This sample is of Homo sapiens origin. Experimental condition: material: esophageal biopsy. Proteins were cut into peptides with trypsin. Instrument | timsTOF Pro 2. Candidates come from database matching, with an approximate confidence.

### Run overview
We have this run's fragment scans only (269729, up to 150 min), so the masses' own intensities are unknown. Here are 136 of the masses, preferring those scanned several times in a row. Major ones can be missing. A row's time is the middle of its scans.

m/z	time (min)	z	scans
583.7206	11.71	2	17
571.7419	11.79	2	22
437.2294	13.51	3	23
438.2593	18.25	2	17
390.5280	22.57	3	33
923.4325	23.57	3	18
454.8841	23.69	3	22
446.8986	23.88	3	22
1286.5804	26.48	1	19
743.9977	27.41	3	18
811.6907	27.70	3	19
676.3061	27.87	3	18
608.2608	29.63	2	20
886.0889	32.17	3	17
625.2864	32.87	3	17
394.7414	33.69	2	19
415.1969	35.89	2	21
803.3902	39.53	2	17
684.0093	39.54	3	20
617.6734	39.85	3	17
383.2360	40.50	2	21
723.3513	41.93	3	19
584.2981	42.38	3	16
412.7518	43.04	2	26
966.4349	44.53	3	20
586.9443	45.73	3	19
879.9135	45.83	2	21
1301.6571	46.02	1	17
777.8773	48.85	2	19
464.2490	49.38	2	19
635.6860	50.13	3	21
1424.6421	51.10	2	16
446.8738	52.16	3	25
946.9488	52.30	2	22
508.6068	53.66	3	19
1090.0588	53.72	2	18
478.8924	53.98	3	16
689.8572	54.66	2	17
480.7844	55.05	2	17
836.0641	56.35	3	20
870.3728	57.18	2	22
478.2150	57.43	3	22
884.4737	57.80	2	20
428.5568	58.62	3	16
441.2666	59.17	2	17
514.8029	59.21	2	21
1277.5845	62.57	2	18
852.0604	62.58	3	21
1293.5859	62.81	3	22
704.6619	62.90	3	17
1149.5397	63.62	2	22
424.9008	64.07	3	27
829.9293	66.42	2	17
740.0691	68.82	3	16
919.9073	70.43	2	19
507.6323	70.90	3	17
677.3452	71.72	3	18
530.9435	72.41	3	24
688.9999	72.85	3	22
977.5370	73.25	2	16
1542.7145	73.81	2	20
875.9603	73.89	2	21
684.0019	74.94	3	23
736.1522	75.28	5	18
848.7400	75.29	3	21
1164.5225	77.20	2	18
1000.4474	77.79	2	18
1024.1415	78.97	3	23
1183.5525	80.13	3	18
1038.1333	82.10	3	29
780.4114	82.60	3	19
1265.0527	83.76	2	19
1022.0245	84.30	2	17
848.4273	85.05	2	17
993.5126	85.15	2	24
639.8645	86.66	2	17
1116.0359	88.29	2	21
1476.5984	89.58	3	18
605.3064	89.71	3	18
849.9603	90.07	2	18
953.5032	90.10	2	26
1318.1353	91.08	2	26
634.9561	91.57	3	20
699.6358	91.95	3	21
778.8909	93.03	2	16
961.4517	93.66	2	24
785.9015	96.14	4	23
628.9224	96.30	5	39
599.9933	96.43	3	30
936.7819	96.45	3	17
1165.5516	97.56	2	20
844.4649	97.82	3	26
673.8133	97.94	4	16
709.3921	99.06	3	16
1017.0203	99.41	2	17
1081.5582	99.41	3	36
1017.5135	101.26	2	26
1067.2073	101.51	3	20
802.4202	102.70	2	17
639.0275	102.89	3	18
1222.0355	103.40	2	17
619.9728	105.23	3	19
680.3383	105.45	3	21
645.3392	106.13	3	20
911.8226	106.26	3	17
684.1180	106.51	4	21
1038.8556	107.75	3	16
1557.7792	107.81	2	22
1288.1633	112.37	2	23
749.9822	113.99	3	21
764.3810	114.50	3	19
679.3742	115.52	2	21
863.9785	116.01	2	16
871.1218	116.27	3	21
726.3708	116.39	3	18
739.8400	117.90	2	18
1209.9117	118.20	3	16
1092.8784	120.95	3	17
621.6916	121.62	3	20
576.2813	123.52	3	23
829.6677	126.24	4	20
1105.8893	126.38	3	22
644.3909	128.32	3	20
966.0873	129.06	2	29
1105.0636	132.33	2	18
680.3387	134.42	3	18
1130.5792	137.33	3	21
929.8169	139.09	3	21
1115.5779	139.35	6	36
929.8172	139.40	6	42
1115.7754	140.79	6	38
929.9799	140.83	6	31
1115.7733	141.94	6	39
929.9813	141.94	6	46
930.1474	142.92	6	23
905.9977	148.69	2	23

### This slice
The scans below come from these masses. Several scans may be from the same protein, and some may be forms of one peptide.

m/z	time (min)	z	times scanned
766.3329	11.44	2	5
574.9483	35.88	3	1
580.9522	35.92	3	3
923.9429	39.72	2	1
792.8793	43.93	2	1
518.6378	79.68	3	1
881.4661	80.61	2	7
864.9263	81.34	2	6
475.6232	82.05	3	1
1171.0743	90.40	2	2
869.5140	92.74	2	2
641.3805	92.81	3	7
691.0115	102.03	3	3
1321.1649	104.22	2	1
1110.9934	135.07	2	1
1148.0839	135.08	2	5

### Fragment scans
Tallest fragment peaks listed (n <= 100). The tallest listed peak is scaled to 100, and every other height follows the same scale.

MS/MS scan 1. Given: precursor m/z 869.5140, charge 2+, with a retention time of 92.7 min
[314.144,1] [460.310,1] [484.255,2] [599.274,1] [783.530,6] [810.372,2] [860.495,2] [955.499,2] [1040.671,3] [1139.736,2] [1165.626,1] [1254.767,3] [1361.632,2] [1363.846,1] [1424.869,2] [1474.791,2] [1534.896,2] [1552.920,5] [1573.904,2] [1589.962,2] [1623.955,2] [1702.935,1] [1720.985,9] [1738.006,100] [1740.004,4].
Interpreted peaks: {"b3": 314.14, "y4": 460.31, "b5": 484.26, "b6": 599.27, "y7": 783.53, "b8-NH3": 810.37, "prec-H2O(2+)": 860.50, "b9": 955.50, "y9": 1040.67, "y10": 1139.74, "b11": 1165.63, "y11": 1254.77, "y13": 1424.87, "y14-H2O": 1534.90, "y14": 1552.92, "b15-H2O": 1573.90, "y15": 1623.96, "prec": 1738.01}
Best hit: NAQGLDVEKPLILTVK (confidence 99%)
Source protein: Desmoglein-3 (DSG3, P32926)

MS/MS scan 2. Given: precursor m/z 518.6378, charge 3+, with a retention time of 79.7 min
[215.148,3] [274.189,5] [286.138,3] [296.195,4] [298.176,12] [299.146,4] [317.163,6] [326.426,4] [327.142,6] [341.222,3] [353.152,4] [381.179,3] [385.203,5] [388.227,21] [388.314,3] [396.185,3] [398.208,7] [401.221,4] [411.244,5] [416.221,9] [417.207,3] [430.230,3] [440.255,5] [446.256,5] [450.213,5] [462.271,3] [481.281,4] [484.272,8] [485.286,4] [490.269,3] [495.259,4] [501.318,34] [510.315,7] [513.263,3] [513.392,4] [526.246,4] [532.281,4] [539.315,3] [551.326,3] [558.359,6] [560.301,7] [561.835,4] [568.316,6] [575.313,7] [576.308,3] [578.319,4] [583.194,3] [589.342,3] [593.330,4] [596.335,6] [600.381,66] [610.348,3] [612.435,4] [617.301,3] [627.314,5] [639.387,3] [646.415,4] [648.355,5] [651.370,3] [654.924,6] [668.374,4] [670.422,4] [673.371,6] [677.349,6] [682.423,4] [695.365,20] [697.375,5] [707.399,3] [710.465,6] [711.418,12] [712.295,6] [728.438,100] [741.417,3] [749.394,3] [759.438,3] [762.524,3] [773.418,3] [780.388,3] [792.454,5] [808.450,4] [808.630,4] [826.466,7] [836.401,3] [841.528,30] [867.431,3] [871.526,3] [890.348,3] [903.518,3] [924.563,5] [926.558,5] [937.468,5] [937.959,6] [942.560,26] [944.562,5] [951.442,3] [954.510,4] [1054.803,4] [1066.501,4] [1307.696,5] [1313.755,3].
Interpreted peaks: {"y2": 274.19, "internal-STP": 286.14, "internal-TPV": 298.18, "y3": 388.23, "b4-H2O": 398.21, "b4": 416.22, "b5-H2O": 495.26, "y4": 501.32, "b5": 513.26, "internal-PVTIQ": 539.32, "y5": 600.38, "b7-H2O": 695.37, "y6-NH3": 711.42, "y6": 728.44, "b8-H2O": 808.45, "b8": 826.47, "y7": 841.53, "y8-H2O": 924.56, "y8": 942.56, "b9": 954.51}
Best hit: VQSTPVTIQVINVR (confidence 99%)
Source protein: Desmoglein-3 (DSG3, P32926)

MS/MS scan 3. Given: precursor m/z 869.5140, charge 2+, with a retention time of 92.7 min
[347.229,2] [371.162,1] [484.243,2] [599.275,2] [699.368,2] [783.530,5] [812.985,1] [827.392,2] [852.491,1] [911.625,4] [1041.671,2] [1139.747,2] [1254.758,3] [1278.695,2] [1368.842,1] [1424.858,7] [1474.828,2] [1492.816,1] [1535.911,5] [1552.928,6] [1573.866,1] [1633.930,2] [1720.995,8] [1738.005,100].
Same precursor as scan 1 and at about the same time. Shared peaks include that scan's b5, b6, y7, y10, y11, y13 and y14.
Interpreted peaks: {"y3": 347.23, "b4": 371.16, "b5": 484.24, "b6": 599.28, "y7": 783.53, "b8": 827.39, "y8": 911.63, "y10": 1139.75, "y11": 1254.76, "b12": 1278.70, "y13": 1424.86, "b14-H2O": 1474.83, "b14": 1492.82, "y14-NH3": 1535.91, "y14": 1552.93, "b15-H2O": 1573.87, "prec": 1738.01}
Best hit: NAQGLDVEKPLILTVK (confidence 99%)
Source protein: Desmoglein-3 (DSG3, P32926)

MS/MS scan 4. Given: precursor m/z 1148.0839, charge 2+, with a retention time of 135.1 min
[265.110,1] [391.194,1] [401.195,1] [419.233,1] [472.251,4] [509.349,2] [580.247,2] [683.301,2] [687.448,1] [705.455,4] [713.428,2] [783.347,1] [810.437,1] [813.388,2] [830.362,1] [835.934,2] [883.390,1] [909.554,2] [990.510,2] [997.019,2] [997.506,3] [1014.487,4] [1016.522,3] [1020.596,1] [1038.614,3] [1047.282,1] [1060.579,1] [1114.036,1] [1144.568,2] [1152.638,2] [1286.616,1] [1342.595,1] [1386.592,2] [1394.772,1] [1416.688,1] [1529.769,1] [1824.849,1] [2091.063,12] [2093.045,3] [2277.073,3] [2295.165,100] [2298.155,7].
Interpreted peaks: {"y4": 472.25, "b6": 683.30, "y6": 713.43, "b7": 830.36, "b8-H2O": 883.39, "y8": 909.55, "b9": 1014.49, "y9-NH3": 1020.60, "y10": 1152.64, "b12": 1386.59, "y12": 1394.77, "b19": 2091.06, "prec": 2295.17}
Best hit: YTGPYTFALEDQPVKLPAVW (confidence 90%)
Source protein: Desmoglein-3 (DSG3, P32926)

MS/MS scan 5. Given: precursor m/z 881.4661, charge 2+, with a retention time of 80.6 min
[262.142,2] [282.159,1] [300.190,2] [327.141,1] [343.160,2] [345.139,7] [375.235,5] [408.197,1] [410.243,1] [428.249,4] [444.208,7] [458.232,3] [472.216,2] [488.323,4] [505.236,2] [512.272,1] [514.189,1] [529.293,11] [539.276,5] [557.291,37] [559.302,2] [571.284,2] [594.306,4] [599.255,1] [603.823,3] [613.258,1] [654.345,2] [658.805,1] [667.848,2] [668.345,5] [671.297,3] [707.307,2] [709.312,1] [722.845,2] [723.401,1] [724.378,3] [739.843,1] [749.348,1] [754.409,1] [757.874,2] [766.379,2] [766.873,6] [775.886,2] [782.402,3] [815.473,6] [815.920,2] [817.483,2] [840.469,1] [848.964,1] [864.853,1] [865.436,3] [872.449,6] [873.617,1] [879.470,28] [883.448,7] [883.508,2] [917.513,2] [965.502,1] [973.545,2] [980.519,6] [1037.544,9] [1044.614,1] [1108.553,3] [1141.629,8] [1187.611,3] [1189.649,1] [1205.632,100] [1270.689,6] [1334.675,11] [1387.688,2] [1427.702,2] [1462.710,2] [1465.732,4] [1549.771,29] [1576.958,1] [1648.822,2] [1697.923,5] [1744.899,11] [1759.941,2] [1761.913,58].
Interpreted peaks: {"b3": 300.19, "internal-SQE": 345.14, "y3": 375.24, "internal-M[Oxidation]FL": 408.20, "b4-H2O": 410.24, "b4": 428.25, "internal-VSQE": 444.21, "y4": 488.32, "a5": 529.29, "b5-H2O": 539.28, "b5": 557.29, "y11-H2O(2+)": 594.31, "b6": 654.35, "y12(2+)": 667.85, "a8": 754.41, "y14-H2O(2+)": 766.38, "y14-NH3(2+)": 766.87, "b8": 782.40, "y7-CH4SO": 815.47, "y15-H2O(2+)": 815.92, "b9-H2O": 865.44, "prec-H2O(2+)": 872.45, "y7": 879.47, "b9": 883.45, "y9-CH4SO": 973.55, "y9": 1037.54, "y11-CH4SO": 1141.63, "y11-H2O": 1187.61, "y11": 1205.63, "y12": 1334.68, "b13": 1387.69, "y14": 1549.77, "y15": 1648.82, "prec": 1761.91}
Best hit: IVSQEPAGTPM[Oxidation]FLLSR (confidence 99%)
Source protein: Desmoglein-3 (DSG3, P32926)

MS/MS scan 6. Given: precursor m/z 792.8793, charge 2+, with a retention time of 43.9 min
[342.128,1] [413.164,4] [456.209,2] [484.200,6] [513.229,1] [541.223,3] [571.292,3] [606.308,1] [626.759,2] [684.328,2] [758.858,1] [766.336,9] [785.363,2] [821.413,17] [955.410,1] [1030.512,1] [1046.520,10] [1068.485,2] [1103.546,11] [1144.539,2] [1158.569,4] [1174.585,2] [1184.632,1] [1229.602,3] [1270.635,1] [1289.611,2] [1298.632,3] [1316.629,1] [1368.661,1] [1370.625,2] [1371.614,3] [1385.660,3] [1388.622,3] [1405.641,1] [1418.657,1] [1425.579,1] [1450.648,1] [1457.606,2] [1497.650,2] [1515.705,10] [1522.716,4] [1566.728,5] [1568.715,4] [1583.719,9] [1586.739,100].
Interpreted peaks: {"b11-H2O(2+)": 606.31, "y8": 955.41, "b9": 1030.51, "y9": 1068.49, "b10": 1158.57, "b11": 1229.60, "b12-H2O": 1298.63, "b12": 1316.63, "y12": 1370.63, "b13-H2O": 1385.66}
Best hit: TLTNSLDREQASSY (confidence 90%)
Source protein: Desmoglein-3 (DSG3, P32926)

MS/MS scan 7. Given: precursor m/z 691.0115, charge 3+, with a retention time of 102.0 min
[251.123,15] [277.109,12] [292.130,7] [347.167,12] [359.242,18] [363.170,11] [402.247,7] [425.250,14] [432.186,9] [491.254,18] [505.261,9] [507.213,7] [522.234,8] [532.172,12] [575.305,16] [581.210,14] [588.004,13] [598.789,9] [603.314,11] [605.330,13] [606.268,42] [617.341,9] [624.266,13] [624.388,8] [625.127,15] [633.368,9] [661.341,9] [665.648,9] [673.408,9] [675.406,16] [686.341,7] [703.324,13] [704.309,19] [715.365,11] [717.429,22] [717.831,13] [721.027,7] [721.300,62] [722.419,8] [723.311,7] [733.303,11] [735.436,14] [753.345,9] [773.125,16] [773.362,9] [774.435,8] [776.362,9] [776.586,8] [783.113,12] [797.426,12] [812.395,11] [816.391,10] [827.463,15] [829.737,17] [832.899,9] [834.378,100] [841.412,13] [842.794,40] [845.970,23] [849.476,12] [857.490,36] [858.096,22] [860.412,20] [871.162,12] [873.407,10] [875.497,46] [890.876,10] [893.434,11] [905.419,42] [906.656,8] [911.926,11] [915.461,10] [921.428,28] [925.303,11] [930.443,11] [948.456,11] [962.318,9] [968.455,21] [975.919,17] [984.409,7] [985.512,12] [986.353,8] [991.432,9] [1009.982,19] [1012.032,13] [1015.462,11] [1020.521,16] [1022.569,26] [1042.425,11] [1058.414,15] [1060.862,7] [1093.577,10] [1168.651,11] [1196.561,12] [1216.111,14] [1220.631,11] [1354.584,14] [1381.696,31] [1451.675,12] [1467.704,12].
Interpreted peaks: {"internal-YQA": 363.17, "b4": 491.25, "y5": 606.27, "b6": 717.43, "y6": 721.30, "b7": 774.44, "y7": 834.38, "b8-H2O": 857.49, "b8": 875.50, "y8": 905.42, "y16-NH3(2+)": 921.43, "y9-H2O": 1015.46, "b9-H2O": 1020.52, "y10": 1196.56, "b11-NH3": 1220.63, "y13": 1467.70}
Best hit: LVDYILGTYQAIDEDTNK (confidence 99%)
Source protein: Desmoglein-3 (DSG3, P32926)

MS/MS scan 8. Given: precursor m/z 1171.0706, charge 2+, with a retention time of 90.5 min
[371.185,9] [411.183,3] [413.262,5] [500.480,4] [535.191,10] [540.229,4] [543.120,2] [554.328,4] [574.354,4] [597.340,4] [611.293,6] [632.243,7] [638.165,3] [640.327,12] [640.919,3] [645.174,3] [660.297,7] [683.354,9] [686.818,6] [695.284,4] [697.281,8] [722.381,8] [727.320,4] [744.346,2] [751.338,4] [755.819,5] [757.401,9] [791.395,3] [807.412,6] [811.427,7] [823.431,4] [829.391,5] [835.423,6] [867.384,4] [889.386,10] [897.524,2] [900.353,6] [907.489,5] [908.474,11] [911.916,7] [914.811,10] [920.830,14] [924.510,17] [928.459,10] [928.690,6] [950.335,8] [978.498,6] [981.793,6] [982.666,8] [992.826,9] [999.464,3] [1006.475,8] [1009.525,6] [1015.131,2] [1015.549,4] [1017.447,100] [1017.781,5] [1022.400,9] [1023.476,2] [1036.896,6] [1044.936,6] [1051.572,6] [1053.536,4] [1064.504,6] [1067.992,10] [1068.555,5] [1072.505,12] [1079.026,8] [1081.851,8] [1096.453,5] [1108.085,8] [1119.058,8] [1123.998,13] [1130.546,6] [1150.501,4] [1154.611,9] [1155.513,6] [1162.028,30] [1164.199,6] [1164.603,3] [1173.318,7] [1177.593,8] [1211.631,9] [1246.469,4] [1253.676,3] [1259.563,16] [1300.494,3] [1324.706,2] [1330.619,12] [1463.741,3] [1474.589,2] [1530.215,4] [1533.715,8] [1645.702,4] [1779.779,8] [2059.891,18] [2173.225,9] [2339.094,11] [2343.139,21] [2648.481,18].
Interpreted peaks: {"internal-PPEES": 540.23, "b6": 554.33, "b8": 811.43, "b9-NH3": 907.49, "b9": 924.51, "y9": 1017.45, "y20(2+)": 1079.03, "y10": 1130.55, "b12": 1211.63, "y11": 1259.56, "b13": 1324.71, "y12": 1330.62}
Best hit: AIAQGIQELSAELPPEESESSR (confidence 90%)
Source protein: Rho GTPase-activating protein 27 (ARHGAP27, Q6ZUM4)

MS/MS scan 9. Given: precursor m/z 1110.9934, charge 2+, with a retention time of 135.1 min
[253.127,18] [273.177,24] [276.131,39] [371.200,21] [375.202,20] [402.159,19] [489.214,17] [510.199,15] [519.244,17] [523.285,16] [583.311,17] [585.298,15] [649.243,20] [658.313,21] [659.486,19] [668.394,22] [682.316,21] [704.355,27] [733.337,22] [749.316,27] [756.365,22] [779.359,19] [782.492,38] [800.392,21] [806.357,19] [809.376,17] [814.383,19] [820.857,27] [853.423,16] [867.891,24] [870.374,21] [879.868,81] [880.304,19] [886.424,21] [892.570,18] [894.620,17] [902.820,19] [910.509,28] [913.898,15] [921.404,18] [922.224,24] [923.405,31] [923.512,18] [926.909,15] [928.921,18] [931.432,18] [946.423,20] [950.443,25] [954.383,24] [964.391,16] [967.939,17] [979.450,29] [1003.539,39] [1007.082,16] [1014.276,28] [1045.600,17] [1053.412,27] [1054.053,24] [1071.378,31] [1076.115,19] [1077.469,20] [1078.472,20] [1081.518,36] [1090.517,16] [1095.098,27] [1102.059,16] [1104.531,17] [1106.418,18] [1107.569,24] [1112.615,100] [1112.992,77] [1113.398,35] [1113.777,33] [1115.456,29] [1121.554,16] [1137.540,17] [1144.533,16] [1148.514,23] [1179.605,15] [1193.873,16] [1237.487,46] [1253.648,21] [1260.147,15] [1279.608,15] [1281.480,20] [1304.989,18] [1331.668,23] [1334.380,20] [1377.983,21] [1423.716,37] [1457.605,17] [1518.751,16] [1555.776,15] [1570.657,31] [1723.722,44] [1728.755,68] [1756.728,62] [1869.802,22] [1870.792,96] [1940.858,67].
Interpreted peaks: {"b2": 276.13, "b3": 375.20, "b6": 704.36, "b9": 1077.47, "b9 M+1": 1078.47, "y9": 1144.53, "b13": 1570.66, "y14-NH3": 1728.76, "b14": 1756.73, "b15": 1869.80, "b16": 1940.86}
Best hit: FQVTDLDEEYTDNWLAVY (confidence 45%)
Source protein: Desmoglein-3 (DSG3, P32926), if the peptide is right

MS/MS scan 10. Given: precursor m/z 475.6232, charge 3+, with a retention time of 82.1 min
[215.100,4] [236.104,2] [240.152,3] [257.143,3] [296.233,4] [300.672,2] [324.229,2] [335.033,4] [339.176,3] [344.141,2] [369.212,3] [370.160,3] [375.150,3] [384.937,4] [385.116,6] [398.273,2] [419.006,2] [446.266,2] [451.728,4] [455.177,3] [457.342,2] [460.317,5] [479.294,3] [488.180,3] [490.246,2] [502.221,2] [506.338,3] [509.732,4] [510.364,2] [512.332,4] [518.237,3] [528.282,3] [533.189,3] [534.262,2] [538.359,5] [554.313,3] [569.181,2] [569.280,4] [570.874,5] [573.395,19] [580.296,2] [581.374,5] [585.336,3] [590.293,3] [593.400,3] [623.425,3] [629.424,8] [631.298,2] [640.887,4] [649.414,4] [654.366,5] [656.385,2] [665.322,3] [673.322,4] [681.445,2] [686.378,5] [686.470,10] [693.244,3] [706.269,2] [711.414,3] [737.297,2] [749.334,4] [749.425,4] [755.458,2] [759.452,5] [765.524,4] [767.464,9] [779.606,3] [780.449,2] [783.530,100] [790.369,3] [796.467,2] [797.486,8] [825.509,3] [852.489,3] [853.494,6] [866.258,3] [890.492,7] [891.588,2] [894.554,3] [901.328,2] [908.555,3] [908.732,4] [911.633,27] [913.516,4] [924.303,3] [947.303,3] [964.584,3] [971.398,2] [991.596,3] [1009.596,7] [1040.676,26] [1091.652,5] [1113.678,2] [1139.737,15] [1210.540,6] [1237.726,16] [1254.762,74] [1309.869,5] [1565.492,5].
Compared with scan 1, the neutral mass is about 313.17 Da lighter. The peaks in common include scan 1's y4, y7, y9, y10 and y11.
Interpreted peaks: {"internal-DV": 215.10, "internal-PLI": 324.23, "y4": 460.32, "y9-NH3(2+)": 512.33, "internal-PLILT": 538.36, "y5": 573.40, "y6": 686.47, "y7-H2O": 765.52, "y7": 783.53, "b8": 852.49, "y8": 911.63, "y9": 1040.68, "y10": 1139.74, "y11-NH3": 1237.73, "y11": 1254.76}
Best hit: GLDVEKPLILTVK (confidence 99%)
Source protein: Desmoglein-3 (DSG3, P32926)

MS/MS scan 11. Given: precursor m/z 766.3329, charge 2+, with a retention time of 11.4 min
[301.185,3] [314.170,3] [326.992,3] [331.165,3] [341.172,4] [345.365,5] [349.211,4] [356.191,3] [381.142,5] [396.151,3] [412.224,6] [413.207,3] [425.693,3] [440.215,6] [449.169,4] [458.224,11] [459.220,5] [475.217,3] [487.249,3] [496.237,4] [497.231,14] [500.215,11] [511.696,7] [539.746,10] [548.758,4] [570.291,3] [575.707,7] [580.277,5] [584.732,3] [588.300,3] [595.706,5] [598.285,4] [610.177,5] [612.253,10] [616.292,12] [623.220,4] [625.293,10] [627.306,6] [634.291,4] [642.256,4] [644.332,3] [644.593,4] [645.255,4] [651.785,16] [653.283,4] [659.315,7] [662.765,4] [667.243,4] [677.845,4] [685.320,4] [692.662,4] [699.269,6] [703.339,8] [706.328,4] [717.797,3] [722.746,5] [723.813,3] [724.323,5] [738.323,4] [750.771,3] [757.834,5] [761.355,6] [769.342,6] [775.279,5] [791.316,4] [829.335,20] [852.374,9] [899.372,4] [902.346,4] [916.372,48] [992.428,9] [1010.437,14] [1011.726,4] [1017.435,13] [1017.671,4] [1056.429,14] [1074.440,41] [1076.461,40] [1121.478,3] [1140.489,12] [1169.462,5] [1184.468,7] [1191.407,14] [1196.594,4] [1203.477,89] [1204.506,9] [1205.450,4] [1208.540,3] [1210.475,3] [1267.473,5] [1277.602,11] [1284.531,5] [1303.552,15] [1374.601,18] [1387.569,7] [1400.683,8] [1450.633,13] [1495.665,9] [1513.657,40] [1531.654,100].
Interpreted peaks: {"y3": 349.21, "b5-H2O": 440.22, "b5": 458.22, "y4": 496.24, "b6-H2O": 497.23, "y9-H2O(2+)": 500.22, "a7": 588.30, "b7-H2O": 598.29, "b7": 616.29, "y5": 625.29, "y12(2+)": 651.79, "b8-H2O": 685.32, "b8": 703.34, "prec-NH3(2+)": 757.83, "y7": 829.34, "y8-CH4SO": 852.37, "y8": 916.37, "y9": 1017.44, "y10-H2O": 1056.43, "y10": 1074.44, "y11": 1203.48, "b13": 1284.53, "prec": 1531.65}
Best hit: GTAVEGTSGM[Oxidation]EM[Oxidation]TTK (confidence 99%)
Source protein: Desmoglein-3 (DSG3, P32926)

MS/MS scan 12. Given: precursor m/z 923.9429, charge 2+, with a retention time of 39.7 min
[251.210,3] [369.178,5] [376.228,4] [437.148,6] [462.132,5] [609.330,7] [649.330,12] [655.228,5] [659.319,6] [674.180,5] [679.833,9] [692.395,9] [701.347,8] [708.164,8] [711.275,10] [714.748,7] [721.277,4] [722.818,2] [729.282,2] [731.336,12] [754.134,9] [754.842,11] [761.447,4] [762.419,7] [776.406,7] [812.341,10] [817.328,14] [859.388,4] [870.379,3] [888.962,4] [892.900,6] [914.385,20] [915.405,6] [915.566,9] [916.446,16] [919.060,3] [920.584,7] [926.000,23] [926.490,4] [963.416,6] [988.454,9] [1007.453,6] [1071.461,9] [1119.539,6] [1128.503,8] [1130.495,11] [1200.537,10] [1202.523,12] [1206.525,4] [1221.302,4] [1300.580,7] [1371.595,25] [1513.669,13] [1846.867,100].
Interpreted peaks: {"y7": 731.34, "b9": 776.41, "y9": 859.39, "prec-NH3(2+)": 915.41, "b11": 988.45, "y11": 1071.46, "y12": 1128.50, "y14": 1300.58, "y15": 1371.60, "y17": 1513.67}
Best hit: FVSAAATAGPDGAPEESGGR (confidence 90%)
Source protein: Rho GTPase-activating protein 27 (ARHGAP27, Q6ZUM4)

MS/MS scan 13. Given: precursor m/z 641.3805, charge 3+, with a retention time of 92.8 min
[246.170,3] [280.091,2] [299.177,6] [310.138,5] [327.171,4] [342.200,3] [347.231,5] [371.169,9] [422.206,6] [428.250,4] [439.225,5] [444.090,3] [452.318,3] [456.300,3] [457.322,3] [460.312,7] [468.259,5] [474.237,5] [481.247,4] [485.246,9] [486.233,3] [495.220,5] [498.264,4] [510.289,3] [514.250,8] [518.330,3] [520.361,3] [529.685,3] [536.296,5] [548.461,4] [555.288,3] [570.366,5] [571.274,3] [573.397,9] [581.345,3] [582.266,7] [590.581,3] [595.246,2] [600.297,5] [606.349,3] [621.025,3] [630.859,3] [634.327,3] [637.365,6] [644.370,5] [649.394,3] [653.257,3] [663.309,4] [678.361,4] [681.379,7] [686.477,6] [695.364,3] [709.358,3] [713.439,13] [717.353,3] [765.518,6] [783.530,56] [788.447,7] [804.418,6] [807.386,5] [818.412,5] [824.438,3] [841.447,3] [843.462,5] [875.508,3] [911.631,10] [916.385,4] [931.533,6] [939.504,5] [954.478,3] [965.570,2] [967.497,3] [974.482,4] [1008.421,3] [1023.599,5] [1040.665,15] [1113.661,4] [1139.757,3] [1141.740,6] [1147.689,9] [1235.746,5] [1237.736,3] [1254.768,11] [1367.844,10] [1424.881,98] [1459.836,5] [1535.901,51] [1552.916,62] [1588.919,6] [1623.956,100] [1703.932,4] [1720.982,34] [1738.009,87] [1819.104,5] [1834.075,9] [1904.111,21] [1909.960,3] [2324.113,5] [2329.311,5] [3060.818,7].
Compared with scan 1, this peptide measures about 184.11 Da heavier. The peaks in common include scan 1's y4, y7, y9, y10, y11, y13, y14 and y15.
Interpreted peaks: {"b3": 299.18, "y3": 347.23, "internal-NAQG": 371.17, "y4": 460.31, "b5-NH3": 481.25, "b5": 498.26, "b6": 555.29, "y10(2+)": 570.37, "y5": 573.40, "y6": 686.48, "y7-H2O": 765.52, "y7": 783.53, "b15(2+)": 788.45, "y8": 911.63, "y9": 1040.67, "y10": 1139.76, "y11-NH3": 1237.74, "y11": 1254.77, "y12": 1367.84, "y13": 1424.88, "y14-NH3": 1535.90, "y14": 1552.92, "y15": 1623.96, "y16-NH3": 1720.98, "y16": 1738.01, "y17-NH3": 1834.08}
Best hit: ALNAQGLDVEKPLILTVK (confidence 99%)
Source protein: Desmoglein-3 (DSG3, P32926)

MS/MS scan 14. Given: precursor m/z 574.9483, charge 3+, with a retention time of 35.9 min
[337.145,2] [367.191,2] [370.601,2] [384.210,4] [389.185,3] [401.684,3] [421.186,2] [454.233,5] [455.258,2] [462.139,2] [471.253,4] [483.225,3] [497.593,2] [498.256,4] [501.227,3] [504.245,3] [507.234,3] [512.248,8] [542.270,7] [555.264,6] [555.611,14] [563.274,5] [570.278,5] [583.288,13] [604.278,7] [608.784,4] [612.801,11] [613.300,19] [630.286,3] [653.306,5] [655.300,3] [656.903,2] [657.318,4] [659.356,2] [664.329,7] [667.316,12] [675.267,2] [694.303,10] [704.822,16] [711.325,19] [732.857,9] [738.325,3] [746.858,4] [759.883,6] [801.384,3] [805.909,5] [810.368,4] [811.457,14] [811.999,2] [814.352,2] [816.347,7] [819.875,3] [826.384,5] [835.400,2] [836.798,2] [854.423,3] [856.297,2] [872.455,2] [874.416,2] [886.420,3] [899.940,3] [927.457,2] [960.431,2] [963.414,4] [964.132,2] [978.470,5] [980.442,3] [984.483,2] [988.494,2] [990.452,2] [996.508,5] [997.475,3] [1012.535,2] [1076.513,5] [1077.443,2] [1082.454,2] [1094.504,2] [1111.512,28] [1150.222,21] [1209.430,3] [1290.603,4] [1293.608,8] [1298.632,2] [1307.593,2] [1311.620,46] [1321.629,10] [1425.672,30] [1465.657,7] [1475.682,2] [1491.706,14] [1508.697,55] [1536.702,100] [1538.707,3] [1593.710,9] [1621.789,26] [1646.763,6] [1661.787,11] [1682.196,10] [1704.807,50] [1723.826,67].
Interpreted peaks: {"y4": 512.25, "y5": 583.29, "y10(2+)": 612.80, "y12-NH3(2+)": 704.82, "y8-H2O": 978.47, "y9": 1111.51, "y11-H2O": 1293.61, "b12": 1298.63, "y11": 1311.62, "y12": 1425.67, "y13": 1508.70, "y14": 1621.79}
Best hit: TLT[Dehydrated]NSLDREQASSYR (confidence 50%) / T[Dehydrated]LTNSLDREQASSYR (confidence 25%) / TLTNS[Dehydrated]LDREQASSYR (confidence 10%)
Localization is not certain.
Source protein: Desmoglein-3 (DSG3, P32926)

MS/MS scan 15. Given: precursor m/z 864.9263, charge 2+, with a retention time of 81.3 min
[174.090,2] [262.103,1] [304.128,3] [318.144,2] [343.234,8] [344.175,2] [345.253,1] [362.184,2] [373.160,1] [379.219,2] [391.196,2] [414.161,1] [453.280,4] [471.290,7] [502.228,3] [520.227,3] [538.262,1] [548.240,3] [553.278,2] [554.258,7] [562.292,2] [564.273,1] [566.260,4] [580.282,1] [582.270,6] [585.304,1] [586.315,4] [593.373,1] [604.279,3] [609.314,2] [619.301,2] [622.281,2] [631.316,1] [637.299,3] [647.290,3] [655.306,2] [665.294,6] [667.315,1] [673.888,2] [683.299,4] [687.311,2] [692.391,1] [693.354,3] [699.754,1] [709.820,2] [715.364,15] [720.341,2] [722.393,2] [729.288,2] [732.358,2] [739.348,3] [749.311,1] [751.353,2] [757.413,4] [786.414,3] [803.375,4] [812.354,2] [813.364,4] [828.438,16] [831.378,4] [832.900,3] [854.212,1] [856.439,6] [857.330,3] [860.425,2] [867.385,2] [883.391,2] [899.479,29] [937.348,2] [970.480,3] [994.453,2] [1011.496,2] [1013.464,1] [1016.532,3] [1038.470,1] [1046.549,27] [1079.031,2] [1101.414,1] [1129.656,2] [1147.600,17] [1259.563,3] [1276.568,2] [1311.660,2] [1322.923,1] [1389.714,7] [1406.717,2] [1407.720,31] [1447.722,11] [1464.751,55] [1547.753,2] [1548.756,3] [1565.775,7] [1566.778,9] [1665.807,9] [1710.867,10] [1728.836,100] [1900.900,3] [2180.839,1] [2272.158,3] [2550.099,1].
Relative to scan 4, this peptide measures about 566.32 Da lighter. Recurring here: that scan's b6. Shifted by that mass: scan 4's y8 to 343.23 (y3 here), y10 to 586.32 (y5 here), y12 to 828.44 (y7 here).
Interpreted peaks: {"b3-H2O": 304.13, "internal-GPY": 318.14, "y3": 343.23, "y4-H2O": 453.28, "y4": 471.29, "y5": 586.32, "a6": 655.31, "b6-H2O": 665.29, "b6": 683.30, "internal-PYTFAL": 693.35, "y6": 715.36, "b7-H2O": 812.35, "y7": 828.44, "b8-H2O": 883.39, "y8": 899.48, "y9": 1046.55, "y10": 1147.60, "y12-H2O": 1389.71, "y12": 1407.72, "y13-NH3": 1447.72, "y13": 1464.75, "y14-H2O": 1547.75, "y14-NH3": 1548.76, "y14": 1565.78, "y14 M+1": 1566.78, "prec": 1728.84}
Best hit: YTGPYTFALEDQPVK (confidence 99%)
Source protein: Desmoglein-3 (DSG3, P32926)

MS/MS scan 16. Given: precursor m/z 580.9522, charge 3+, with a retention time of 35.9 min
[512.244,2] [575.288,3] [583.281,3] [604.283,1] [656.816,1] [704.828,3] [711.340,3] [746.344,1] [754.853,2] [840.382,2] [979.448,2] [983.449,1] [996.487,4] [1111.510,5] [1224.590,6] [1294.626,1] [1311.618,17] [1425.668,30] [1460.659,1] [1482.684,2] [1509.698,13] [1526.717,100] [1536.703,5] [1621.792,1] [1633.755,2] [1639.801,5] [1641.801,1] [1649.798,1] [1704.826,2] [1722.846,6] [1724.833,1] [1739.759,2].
Compared with scan 6, the neutral mass is about 156.09 Da heavier. Moved by the same mass: scan 6's y8 to 1111.51 (y9 here), y9 to 1224.59 (y10 here), y12 to 1526.72 (y13 here).
Interpreted peaks: {"y4": 512.24, "y5": 583.28, "y10-NH3(2+)": 604.28, "y12-NH3(2+)": 704.83, "y6": 711.34, "y13-H2O(2+)": 754.85, "y7": 840.38, "y8-NH3": 979.45, "y8": 996.49, "y9": 1111.51, "y10": 1224.59, "y11": 1311.62, "y12": 1425.67, "y13-NH3": 1509.70, "y13": 1526.72, "y14-H2O": 1621.79, "y14": 1639.80}
Best hit: TLTNSLDREQASSYR (confidence 99%)
Source protein: Desmoglein-3 (DSG3, P32926)

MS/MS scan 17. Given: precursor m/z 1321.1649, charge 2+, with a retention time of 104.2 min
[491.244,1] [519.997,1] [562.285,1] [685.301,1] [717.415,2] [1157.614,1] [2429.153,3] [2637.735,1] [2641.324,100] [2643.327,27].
Interpreted peaks: {"b4": 491.24, "b6": 717.42, "y22": 2429.15, "prec": 2641.32}
Best hit: LVDYILGTYQAIDEDTNKAASNVK (confidence 60%)
Source protein: Desmoglein-3 (DSG3, P32926), if the peptide is right

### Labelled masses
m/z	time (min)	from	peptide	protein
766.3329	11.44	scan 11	GTAVEGTSGM[Oxidation]EM[Oxidation]TTK	DSG3
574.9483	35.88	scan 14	TLT[Dehydrated]NSLDREQASSYR (site uncertain)	DSG3
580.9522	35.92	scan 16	TLTNSLDREQASSYR	DSG3
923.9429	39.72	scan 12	FVSAAATAGPDGAPEESGGR	ARHGAP27
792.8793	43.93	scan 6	TLTNSLDREQASSY	DSG3
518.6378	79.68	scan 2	VQSTPVTIQVINVR	DSG3
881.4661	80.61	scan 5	IVSQEPAGTPM[Oxidation]FLLSR	DSG3
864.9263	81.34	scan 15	YTGPYTFALEDQPVK	DSG3
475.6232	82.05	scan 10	GLDVEKPLILTVK	DSG3
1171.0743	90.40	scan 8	AIAQGIQELSAELPPEESESSR	ARHGAP27
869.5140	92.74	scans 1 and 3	NAQGLDVEKPLILTVK	DSG3
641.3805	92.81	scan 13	ALNAQGLDVEKPLILTVK	DSG3
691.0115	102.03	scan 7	LVDYILGTYQAIDEDTNK	DSG3
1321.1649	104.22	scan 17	LVDYILGTYQAIDEDTNKAASNVK (uncertain)	DSG3, if the peptide is right
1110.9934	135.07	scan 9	FQVTDLDEEYTDNWLAVY (only a guess)	DSG3, if the peptide is right
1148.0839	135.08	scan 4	YTGPYTFALEDQPVKLPAVW	DSG3

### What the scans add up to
- Scans 1, 2, 3, 4, 5, 6, 7, 10, 11, 13, 14, 15 and 16: 11 peptides of Desmoglein-3 (DSG3, P32926). These scans cover residues 129-146, 198-213, 220-234, 365-378, 401-418, 520-539 and 710-724 of its 999 residues. Scans 9 and 17 may belong here too.
- Scans 8 and 12: 2 peptides of Rho GTPase-activating protein 27 (ARHGAP27, Q6ZUM4). These scans cover residues 97-116 and 606-627 of its 889 residues.